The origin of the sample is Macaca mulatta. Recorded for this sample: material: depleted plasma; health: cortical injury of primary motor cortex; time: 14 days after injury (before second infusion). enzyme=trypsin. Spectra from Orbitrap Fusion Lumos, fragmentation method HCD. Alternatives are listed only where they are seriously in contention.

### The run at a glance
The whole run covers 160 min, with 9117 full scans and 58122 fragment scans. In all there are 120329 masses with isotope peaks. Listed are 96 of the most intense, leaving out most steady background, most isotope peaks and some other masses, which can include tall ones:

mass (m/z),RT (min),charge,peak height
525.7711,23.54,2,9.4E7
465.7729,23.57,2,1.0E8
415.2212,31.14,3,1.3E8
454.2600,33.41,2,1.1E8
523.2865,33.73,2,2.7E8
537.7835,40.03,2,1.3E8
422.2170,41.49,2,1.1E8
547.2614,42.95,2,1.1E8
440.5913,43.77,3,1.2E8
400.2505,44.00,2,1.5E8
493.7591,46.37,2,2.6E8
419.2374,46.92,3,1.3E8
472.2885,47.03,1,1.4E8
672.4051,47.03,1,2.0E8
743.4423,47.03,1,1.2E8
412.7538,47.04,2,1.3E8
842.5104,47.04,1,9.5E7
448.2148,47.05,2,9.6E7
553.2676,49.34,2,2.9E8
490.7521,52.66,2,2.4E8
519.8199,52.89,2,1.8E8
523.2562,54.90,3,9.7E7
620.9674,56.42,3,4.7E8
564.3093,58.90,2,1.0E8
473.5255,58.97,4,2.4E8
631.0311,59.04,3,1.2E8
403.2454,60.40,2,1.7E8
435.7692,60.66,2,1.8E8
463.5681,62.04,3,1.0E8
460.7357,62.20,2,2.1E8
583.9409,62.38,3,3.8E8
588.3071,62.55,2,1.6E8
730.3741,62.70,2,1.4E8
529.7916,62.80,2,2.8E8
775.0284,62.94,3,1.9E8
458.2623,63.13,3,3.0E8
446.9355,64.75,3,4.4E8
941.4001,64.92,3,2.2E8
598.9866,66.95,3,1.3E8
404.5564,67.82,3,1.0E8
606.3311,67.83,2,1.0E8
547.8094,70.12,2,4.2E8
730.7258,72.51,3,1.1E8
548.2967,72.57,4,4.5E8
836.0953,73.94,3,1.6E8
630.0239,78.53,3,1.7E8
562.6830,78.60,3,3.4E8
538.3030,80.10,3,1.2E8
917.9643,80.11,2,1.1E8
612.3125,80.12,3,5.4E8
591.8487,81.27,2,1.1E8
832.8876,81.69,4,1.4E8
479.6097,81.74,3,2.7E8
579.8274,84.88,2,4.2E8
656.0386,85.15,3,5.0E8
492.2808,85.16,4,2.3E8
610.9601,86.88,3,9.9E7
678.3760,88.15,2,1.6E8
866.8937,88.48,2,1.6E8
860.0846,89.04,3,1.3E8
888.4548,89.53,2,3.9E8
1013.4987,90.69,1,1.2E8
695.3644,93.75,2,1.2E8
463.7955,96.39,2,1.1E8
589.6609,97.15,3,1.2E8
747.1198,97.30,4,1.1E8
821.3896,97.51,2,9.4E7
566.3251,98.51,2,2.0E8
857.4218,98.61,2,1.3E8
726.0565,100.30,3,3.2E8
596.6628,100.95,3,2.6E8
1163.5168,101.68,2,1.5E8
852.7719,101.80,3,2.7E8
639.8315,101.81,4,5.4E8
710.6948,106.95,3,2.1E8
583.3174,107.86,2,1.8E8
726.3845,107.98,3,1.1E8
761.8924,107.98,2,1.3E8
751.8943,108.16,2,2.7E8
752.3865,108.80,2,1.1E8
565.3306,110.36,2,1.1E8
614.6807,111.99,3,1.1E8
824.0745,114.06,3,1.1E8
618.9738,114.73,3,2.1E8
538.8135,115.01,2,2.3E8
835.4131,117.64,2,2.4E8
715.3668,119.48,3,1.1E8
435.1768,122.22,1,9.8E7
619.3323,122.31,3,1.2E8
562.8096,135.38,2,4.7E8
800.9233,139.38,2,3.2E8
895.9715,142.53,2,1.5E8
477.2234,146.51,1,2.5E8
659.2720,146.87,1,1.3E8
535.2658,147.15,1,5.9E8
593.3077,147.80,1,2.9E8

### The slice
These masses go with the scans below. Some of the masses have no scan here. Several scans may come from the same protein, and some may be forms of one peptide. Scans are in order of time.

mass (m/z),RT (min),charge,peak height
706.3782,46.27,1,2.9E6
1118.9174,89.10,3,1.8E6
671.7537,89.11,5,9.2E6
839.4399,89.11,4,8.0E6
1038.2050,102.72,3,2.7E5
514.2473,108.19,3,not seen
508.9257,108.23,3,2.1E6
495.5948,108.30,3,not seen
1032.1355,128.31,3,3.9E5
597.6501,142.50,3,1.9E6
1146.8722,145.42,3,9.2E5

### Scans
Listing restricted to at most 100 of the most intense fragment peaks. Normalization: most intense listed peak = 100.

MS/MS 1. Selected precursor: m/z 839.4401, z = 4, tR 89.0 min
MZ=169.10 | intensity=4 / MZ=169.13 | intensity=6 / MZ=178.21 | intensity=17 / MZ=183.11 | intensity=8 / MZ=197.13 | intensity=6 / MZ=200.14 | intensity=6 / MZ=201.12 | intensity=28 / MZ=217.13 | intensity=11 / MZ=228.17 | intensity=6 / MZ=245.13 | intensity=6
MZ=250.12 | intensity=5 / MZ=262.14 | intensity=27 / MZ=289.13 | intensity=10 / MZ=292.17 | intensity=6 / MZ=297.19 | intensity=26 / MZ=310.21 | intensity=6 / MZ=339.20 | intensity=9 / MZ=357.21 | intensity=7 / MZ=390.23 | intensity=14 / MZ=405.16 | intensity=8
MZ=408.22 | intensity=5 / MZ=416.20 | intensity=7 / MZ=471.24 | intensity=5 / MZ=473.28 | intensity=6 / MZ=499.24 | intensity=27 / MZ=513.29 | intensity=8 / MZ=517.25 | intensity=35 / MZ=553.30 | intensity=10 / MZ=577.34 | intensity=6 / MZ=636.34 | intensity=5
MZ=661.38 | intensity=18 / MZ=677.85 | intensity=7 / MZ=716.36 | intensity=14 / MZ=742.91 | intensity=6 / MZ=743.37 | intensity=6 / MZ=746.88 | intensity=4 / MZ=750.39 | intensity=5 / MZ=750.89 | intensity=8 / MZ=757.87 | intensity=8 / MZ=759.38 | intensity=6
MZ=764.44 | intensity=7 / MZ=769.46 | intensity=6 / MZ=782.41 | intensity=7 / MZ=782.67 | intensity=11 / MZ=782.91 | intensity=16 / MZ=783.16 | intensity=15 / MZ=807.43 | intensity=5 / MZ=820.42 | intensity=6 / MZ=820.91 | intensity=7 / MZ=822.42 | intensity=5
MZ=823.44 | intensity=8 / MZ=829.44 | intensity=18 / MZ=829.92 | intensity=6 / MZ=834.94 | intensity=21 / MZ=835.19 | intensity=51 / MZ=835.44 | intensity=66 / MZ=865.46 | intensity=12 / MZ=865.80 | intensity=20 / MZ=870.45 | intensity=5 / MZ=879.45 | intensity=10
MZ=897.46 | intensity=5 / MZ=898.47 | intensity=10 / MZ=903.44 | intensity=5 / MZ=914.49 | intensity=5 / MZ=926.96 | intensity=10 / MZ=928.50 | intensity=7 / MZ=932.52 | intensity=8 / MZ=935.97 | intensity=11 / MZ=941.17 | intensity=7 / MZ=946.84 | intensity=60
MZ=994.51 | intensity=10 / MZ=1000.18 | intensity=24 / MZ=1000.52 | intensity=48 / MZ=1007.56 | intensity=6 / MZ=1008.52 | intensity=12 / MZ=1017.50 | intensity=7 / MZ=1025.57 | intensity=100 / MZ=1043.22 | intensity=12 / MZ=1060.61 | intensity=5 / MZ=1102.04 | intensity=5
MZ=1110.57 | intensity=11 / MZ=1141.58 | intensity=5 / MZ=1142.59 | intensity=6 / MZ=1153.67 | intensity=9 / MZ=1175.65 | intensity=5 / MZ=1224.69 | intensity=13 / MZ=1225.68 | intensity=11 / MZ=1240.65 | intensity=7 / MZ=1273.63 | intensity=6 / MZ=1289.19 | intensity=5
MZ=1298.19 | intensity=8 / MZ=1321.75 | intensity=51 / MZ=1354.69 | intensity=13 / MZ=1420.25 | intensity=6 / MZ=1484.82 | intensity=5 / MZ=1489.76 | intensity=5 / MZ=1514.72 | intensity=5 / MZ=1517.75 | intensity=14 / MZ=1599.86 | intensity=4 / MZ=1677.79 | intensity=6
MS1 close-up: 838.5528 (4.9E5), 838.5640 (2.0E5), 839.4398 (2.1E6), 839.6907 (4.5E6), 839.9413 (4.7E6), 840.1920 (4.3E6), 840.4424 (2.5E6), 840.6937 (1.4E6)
Leading candidate: EVKC[Carbamidomethyl]PFPLRPDNGFVNYPAKPVLYYKDK
Estimated probability: 99%
Close rivals: n/a
From: Beta-2-glycoprotein 1 (EGK_08894, G7NJA8)
Marked peaks: 1025.57 (y8), 835.44 (precursor-NH3⁴⁺ iso1), 946.84 (y24³⁺), 1321.75 (y11), 835.19 (precursor-NH3⁴⁺), 1000.52 (y25³⁺ iso1), 517.25 (b4), 201.12 (a2), 262.14 (y2), 499.24 (b4-H2O), 297.19 (PAK internal), 1000.18 (y25³⁺), 834.94 (precursor-H2O⁴⁺), 865.80 (y22³⁺ iso1), 661.38 (y11²⁺), 829.44 (y6), 782.91 (y26⁴⁺ iso2), 783.16 (y26⁴⁺ iso3), 390.23 (y3), 716.36 (y5), 1224.69 (y10), 865.46 (y22³⁺), 782.67 (y26⁴⁺ iso1), 935.97 (b16²⁺), 1110.57 (b9-NH3), 217.13 (PF-CO internal), 926.96 (b16-H2O²⁺), 553.30 (y4), 289.13 (KC[Carbamidomethyl] internal), 1153.67 (y9), 339.20 (b3-H2O), 405.16 (C[Carbamidomethyl]PF internal), 513.29 (y8²⁺), 928.50 (y7), 764.44 (PVLYYK internal), 357.21 (b3), 1017.50 (b17²⁺), 1240.65 (y21-NH3²⁺), 782.41 (y26⁴⁺), 820.91 (b14-NH3²⁺), 245.13 (PF internal), 169.13 (PV-CO internal), 1007.56 (y8-H2O), 310.21 (PVL internal), 228.17 (VK internal), 200.14 (AK internal), 742.91 (y12²⁺), 820.42 (b14-H2O²⁺), 473.28 (PVLY internal), 197.13 (PV internal), 292.17 (YK internal), 577.34 (y9²⁺), 1289.19 (y22-NH3²⁺), 250.12 (b4-H2O²⁺), 636.34 (PVLYY internal), 914.49 (y23³⁺), 1484.82 (y12), 750.39 (y25⁴⁺), 169.10 (PA internal), 746.88 (b13-H2O²⁺)

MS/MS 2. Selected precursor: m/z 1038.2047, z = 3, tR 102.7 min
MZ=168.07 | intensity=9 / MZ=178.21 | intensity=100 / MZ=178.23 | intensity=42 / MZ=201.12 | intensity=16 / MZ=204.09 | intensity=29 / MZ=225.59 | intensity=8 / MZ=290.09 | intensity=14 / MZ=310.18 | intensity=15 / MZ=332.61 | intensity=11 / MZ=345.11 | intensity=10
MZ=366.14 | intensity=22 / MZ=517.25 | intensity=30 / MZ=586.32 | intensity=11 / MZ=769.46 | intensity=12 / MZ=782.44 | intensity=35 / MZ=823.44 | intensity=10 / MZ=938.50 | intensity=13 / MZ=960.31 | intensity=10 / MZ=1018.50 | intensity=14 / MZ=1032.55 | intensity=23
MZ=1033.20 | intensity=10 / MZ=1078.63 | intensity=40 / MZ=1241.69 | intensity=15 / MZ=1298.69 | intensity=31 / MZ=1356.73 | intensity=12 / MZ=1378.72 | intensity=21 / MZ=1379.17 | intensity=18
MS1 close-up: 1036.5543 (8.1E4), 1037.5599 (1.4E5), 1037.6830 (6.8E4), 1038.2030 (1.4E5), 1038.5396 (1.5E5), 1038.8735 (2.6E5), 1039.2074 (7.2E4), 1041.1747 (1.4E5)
Leading candidate: EVKC[Carbamidomethyl]PFPLRPDNGFVN[Deamidated]YPAKPVLYYK
Estimated probability: 65%
Close rivals: EVKC[Carbamidomethyl]PFPLRPDN[Deamidated]GFVNYPAKPVLYYK (20%)
These differ only in where the modification sits.
From: Beta-2-glycoprotein 1 (EGK_08894, G7NJA8)
Marked peaks for the first candidate: 1078.63 (y9), 782.44 (y6), 1298.69 (y22²⁺), 517.25 (b4), 1032.55 (precursor-NH3³⁺), 1378.72 (y23²⁺), 201.12 (a2), 1241.69 (y10), 310.18 (y2), 1356.73 (y11), 586.32 (y4)

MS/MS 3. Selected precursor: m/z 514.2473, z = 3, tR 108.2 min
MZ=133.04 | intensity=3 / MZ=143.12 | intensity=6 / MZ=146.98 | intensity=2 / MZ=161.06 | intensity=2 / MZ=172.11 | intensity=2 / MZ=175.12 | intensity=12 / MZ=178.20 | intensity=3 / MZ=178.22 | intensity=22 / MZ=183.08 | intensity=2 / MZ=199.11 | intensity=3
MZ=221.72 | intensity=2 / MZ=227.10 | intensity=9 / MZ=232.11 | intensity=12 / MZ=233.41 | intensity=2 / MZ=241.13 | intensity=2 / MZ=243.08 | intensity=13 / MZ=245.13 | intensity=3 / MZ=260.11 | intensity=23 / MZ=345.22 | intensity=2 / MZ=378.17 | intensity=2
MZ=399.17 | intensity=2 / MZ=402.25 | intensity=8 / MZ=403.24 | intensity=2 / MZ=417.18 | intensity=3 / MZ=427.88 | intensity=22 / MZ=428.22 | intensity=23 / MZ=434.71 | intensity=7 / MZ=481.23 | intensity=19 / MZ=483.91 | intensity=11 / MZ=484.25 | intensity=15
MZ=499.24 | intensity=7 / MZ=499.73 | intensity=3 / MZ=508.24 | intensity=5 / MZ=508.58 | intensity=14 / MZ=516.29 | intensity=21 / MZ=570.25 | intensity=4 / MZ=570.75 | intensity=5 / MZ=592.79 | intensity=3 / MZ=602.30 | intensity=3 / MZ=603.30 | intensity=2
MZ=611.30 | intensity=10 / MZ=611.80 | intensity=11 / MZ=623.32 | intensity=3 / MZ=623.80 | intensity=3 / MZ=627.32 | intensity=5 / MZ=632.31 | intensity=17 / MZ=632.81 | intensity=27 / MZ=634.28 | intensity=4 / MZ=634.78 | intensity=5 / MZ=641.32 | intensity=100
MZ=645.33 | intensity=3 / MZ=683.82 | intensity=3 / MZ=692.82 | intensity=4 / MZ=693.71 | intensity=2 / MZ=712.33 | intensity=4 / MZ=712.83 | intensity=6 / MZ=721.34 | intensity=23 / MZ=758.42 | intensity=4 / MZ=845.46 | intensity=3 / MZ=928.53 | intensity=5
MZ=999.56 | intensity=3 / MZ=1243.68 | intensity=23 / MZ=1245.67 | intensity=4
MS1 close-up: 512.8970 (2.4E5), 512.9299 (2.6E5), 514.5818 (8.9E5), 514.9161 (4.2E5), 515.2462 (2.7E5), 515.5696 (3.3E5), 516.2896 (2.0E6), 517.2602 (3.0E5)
Leading candidate: no confident match

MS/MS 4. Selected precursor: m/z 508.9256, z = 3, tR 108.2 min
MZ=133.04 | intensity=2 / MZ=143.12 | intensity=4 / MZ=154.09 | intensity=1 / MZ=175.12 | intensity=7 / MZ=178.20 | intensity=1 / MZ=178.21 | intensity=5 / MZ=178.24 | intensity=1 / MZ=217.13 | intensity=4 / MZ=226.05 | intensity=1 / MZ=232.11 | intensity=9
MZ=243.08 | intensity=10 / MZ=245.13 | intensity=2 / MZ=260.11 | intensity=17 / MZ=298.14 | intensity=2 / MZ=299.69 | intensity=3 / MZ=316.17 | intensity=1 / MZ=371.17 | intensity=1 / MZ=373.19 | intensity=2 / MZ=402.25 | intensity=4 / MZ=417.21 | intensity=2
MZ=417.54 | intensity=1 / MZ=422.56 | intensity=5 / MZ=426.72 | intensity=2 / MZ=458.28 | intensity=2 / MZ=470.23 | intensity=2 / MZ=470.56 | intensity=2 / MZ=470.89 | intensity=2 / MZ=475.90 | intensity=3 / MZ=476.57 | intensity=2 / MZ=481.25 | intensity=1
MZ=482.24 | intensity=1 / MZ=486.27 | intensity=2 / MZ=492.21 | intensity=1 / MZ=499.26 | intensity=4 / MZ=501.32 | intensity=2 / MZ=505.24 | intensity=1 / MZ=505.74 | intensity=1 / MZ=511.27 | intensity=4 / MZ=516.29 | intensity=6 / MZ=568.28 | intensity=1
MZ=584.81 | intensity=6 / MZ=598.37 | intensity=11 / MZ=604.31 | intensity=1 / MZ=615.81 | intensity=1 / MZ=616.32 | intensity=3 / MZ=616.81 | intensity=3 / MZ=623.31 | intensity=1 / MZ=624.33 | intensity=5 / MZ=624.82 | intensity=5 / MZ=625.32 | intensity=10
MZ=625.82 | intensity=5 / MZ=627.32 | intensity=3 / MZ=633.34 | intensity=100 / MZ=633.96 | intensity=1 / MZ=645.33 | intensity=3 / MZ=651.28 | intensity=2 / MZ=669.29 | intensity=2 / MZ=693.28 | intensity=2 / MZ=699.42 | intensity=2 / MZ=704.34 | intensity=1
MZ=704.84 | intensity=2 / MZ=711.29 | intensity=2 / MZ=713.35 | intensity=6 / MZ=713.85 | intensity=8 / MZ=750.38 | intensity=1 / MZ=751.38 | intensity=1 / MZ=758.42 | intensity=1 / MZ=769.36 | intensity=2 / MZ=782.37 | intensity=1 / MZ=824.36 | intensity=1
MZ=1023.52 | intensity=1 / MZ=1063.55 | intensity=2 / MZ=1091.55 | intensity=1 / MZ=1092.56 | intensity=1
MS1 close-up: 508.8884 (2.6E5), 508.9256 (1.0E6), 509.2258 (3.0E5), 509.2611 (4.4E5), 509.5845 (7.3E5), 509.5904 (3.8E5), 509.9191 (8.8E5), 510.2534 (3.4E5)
Leading candidate: unknown

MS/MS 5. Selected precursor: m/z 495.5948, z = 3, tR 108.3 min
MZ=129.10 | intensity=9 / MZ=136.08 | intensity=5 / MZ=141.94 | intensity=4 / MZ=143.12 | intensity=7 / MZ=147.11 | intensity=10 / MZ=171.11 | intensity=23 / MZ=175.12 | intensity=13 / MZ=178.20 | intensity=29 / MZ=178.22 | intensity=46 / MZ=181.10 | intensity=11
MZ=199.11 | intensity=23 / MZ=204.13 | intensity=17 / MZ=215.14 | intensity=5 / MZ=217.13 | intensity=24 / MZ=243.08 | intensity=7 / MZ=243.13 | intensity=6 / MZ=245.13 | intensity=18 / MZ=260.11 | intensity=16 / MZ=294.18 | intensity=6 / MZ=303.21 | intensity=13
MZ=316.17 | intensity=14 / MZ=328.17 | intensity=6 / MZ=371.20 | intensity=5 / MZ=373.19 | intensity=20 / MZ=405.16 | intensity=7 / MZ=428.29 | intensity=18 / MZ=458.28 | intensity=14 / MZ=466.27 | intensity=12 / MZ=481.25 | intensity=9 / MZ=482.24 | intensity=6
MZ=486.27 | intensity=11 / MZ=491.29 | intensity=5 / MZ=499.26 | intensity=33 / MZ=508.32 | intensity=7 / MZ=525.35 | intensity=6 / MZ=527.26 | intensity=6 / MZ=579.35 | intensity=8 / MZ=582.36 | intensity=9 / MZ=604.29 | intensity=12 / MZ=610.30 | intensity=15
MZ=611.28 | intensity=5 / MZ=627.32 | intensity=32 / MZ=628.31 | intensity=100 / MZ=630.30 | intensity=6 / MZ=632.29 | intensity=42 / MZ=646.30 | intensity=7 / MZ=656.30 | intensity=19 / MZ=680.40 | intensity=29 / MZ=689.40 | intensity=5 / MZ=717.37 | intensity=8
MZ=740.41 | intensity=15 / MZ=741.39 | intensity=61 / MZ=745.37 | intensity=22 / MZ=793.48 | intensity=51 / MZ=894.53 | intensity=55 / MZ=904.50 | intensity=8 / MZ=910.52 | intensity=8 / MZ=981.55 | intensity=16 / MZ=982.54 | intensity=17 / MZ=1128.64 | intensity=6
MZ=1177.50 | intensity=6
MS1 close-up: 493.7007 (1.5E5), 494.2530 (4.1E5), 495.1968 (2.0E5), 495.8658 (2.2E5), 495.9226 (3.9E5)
Leading candidate: VC[Carbamidomethyl]PFAGILE[Dehydrated]NGAVR
Estimated probability: 80%
Close rivals: n/a
From: Beta-2-glycoprotein 1 (EGK_08894, G7NJA8), if the peptide is right
Marked peaks: 632.29 (b6), 499.26 (y5-NH3), 627.32 (y6), 745.37 (b7), 373.19 (PFAG internal), 981.55 (y10), 260.11 (b2), 610.30 (y6-NH3), 740.41 (y7), 316.17 (PFA internal), 175.12 (y1), 604.29 (a6), 486.27 (PFAGI internal), 910.52 (y9), 405.16 (C[Carbamidomethyl]PF internal)

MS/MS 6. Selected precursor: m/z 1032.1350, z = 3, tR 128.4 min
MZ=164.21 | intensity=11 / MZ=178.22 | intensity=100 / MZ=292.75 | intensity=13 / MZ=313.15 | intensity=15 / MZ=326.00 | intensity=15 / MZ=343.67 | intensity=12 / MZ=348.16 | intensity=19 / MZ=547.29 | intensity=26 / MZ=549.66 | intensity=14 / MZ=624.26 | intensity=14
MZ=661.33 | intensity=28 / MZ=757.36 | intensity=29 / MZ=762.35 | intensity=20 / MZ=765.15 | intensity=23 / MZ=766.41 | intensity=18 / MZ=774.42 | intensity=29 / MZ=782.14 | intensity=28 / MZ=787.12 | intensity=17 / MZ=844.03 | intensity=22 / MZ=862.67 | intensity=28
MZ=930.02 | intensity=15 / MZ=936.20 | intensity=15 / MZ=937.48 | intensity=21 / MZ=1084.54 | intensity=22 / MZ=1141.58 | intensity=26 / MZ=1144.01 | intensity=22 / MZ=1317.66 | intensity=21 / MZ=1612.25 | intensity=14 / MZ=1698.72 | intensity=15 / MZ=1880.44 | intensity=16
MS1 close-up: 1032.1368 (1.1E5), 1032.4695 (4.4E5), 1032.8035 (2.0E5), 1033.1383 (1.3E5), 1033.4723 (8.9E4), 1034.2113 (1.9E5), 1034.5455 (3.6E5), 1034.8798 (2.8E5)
Leading candidate: YTTFEYPNTINFSC[Carbamidomethyl]NTGFYLNGANSAK
Estimated probability: 60%
Close rivals: n/a
From: Beta-2-glycoprotein 1 (EGK_08894, G7NJA8), if the peptide is right
Marked peaks: 774.42 (y8), 661.33 (y7), 1141.58 (y11), 547.29 (y6), 1084.54 (y10), 937.48 (y9), 348.16 (b3-H2O), 313.15 (PNT internal), 624.26 (b5-H2O)

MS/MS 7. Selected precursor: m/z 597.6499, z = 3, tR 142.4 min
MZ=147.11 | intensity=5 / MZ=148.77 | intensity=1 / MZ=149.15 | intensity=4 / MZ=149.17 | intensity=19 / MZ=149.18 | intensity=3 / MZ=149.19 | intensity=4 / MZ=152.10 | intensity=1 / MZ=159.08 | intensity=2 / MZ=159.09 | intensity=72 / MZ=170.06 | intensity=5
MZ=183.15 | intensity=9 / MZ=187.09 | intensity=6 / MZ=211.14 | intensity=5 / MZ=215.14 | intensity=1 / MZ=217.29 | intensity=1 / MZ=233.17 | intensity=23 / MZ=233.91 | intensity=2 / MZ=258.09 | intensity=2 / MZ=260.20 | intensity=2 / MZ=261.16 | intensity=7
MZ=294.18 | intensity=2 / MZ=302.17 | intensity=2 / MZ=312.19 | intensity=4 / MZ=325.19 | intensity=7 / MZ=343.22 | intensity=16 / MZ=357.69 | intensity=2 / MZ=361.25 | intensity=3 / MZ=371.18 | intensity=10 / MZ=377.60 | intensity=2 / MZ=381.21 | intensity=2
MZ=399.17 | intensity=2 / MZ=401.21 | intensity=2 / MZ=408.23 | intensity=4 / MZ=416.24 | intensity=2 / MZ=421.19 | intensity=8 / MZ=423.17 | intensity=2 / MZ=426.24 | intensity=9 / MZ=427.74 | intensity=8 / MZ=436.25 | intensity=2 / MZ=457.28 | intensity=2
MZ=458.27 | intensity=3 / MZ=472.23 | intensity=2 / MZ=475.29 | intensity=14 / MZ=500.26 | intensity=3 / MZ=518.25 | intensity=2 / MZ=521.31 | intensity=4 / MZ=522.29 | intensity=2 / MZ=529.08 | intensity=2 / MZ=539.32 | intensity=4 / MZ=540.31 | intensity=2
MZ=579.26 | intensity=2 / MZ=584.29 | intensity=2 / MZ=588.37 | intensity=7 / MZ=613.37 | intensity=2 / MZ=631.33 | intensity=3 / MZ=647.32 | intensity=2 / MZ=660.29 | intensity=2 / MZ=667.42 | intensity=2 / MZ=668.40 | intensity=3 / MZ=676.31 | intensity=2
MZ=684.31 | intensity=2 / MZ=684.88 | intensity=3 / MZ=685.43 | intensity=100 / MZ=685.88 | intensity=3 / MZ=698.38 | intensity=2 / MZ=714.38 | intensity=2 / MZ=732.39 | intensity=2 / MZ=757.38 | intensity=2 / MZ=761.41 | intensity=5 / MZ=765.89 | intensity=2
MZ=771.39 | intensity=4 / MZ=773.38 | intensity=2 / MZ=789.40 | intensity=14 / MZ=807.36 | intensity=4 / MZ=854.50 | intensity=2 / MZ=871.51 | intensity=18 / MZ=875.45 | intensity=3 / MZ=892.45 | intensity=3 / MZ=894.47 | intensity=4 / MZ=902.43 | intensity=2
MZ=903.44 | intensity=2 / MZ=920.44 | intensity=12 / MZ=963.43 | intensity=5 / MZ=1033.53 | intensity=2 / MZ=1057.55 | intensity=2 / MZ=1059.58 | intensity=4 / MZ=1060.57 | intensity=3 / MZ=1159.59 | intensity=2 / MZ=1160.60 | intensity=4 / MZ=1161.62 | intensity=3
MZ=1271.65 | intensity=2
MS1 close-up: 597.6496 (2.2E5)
Leading candidate: FIC[Carbamidomethyl]PLTGMWPINTLK
Estimated probability: 99%
Close rivals: n/a
From: Beta-2-glycoprotein 1 (EGK_08894, G7NJA8)
Marked peaks: 685.43 (y6), 159.09 (W immonium), 233.17 (a2), 871.51 (y7), 343.22 (y6²⁺), 475.29 (y4), 789.40 (b7), 920.44 (b8), 371.18 (IC[Carbamidomethyl]P internal), 426.24 (PINT internal), 183.15 (PL-CO internal), 427.74 (y7-NH3²⁺), 421.19 (b3), 261.16 (b2), 588.37 (y5), 325.19 (PIN internal), 211.14 (PL internal), 147.11 (y1), 761.41 (a7), 771.39 (b7-H2O), 539.32 (PINTL internal), 1059.58 (y9), 312.19 (PLT internal), 361.25 (y3), 458.27 (y4-NH3), 892.45 (a8), 685.88 (y12²⁺), 668.40 (y6-NH3), 500.26 (PLTGM internal), 631.33 (b5), 903.44 (b8-H2O iso1), 436.25 (y7²⁺), 732.39 (b6), 667.42 (y6-H2O), 765.89 (y13²⁺), 902.43 (b8-H2O), 757.38 (y13-NH3²⁺), 258.09 (C[Carbamidomethyl]P internal), 714.38 (b6-H2O), 294.18 (PLT-H2O internal), 457.28 (y4-H2O), 472.23 (C[Carbamidomethyl]PLT internal), 518.25 (b4), 260.20 (y2), 215.14 (LT internal)

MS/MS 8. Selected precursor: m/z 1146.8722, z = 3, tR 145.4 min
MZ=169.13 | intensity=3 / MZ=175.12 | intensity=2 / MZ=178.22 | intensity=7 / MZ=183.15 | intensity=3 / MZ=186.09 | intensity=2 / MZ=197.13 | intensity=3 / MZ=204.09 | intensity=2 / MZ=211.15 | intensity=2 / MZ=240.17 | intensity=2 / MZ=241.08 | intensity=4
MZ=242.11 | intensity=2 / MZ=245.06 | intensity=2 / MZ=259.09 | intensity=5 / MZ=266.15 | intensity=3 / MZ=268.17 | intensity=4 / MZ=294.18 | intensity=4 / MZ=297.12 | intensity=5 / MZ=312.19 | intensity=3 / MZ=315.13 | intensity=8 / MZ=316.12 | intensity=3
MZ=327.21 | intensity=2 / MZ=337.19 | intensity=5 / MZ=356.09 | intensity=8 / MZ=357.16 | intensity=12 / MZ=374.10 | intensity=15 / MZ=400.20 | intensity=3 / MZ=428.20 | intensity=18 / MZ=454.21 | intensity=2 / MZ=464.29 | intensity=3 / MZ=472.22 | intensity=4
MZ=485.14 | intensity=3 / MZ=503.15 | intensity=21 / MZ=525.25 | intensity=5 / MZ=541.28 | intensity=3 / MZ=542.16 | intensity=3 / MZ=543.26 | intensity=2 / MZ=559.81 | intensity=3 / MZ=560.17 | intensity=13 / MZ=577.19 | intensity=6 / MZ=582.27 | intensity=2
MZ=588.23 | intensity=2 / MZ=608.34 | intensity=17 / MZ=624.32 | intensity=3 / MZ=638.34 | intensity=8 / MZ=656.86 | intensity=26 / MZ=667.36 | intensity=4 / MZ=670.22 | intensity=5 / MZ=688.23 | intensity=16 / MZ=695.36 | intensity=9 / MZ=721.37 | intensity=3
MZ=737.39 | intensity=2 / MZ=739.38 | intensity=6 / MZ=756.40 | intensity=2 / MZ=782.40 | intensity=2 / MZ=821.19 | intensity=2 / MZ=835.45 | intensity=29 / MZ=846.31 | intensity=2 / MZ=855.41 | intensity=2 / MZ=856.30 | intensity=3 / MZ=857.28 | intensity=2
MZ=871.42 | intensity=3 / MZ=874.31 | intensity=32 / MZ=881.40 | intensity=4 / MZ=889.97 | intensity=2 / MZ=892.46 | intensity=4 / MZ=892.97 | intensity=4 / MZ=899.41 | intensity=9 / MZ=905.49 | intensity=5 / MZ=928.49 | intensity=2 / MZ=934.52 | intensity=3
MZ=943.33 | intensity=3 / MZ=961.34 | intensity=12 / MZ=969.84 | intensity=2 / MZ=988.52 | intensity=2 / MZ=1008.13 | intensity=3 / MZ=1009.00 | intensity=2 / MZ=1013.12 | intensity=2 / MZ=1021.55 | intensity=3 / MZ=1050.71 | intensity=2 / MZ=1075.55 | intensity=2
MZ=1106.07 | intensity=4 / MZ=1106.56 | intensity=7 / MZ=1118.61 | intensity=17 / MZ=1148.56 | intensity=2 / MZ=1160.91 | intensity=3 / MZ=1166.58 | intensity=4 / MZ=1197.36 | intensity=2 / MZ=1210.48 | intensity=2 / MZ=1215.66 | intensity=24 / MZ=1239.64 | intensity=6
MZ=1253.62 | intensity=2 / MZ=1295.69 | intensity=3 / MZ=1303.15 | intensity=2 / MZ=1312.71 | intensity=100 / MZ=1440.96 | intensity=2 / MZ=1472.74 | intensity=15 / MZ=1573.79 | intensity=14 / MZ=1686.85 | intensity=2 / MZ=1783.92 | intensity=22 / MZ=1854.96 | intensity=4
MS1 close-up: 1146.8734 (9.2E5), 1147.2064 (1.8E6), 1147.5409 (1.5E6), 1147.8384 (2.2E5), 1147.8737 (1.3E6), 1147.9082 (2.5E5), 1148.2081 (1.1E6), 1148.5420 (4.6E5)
Leading candidate: C[Pyro-carbamidomethyl]TEEGQWSPGIPVC[Carbamidomethyl]APITC[Carbamidomethyl]PPPSVPMFATLR
Estimated probability: 75%
Close rivals: n/a
From: Beta-2-glycoprotein 1 (EGK_08894, G7NJA8), if the peptide is right
Marked peaks: 1312.71 (y12), 874.31 (b7), 835.45 (y7), 656.86 (y12²⁺), 1215.66 (y11), 1783.92 (y16), 503.15 (b4), 428.20 (PVC[Carbamidomethyl]A internal), 1118.61 (y10), 608.34 (y11²⁺), 688.23 (b6), 374.10 (b3), 1472.74 (y13), 1573.79 (y14), 560.17 (b5), 357.16 (PVC[Carbamidomethyl] internal), 961.34 (b8), 638.34 (PVC[Carbamidomethyl]API internal), 356.09 (b3-H2O), 315.13 (EGQ internal), 1106.56 (y20²⁺ iso1), 1239.64 (y23²⁺), 259.09 (EE internal), 297.12 (EGQ-H2O internal), 525.25 (PVC[Carbamidomethyl]AP internal), 670.22 (b6-H2O), 892.97 (y16²⁺ iso1), 1106.07 (y20²⁺), 294.18 (PIT-H2O internal), 472.22 (PITC[Carbamidomethyl] internal), 1854.96 (y17), 268.17 (PGI internal), 892.46 (y16²⁺), 241.08 (EE-H2O internal), 183.15 (IP-CO internal), 934.52 (y8), 559.81 (y10²⁺), 464.29 (PGIPV internal), 624.32 (PGIPVC[Carbamidomethyl] internal), 943.33 (b8-H2O), 485.14 (b4-H2O), 721.37 (y6-NH3), 197.13 (PV internal), 1295.69 (y12-NH3), 312.19 (PIT internal), 316.12 (EEG internal), 169.13 (PV-CO internal), 856.30 (b7-H2O), 542.16 (b5-H2O), 1021.55 (y9), 857.28 (b7-NH3), 175.12 (y1), 1210.48 (b11-H2O), 242.11 (SPG internal), 186.09 (GQ internal), 211.15 (IP internal), 245.06 (b2), 846.31 (a7)

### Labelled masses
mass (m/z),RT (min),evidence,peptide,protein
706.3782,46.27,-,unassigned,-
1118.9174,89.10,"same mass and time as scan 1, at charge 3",EVKC[Carbamidomethyl]PFPLRPDNGFVNYPAKPVLYYKDK,Beta-2-glycoprotein 1 (G7NJA8)
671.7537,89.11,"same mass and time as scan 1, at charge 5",EVKC[Carbamidomethyl]PFPLRPDNGFVNYPAKPVLYYKDK,Beta-2-glycoprotein 1 (G7NJA8)
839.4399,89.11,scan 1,EVKC[Carbamidomethyl]PFPLRPDNGFVNYPAKPVLYYKDK,Beta-2-glycoprotein 1 (G7NJA8)
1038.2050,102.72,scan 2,EVKC[Carbamidomethyl]PFPLRPDNGFVN[Deamidated]YPAKPVLYYK (site uncertain),Beta-2-glycoprotein 1 (G7NJA8)
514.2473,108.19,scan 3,unassigned,-
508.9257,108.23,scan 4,unassigned,-
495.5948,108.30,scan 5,VC[Carbamidomethyl]PFAGILE[Dehydrated]NGAVR (uncertain),"Beta-2-glycoprotein 1 (G7NJA8), if the peptide is right"
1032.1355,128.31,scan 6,YTTFEYPNTINFSC[Carbamidomethyl]NTGFYLNGANSAK (uncertain),"Beta-2-glycoprotein 1 (G7NJA8), if the peptide is right"
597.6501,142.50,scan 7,FIC[Carbamidomethyl]PLTGMWPINTLK,Beta-2-glycoprotein 1 (G7NJA8)
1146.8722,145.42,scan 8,C[Pyro-carbamidomethyl]TEEGQWSPGIPVC[Carbamidomethyl]APITC[Carbamidomethyl]PPPSVPMFATLR (uncertain),"Beta-2-glycoprotein 1 (G7NJA8), if the peptide is right"

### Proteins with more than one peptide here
- Scans 1, 2 and 7: 3 peptides of Beta-2-glycoprotein 1 (EGK_08894, G7NJA8). These scans cover residues 64-78 and 202-229 of its 345 residues. Scans 5, 6 and 8 may belong here too.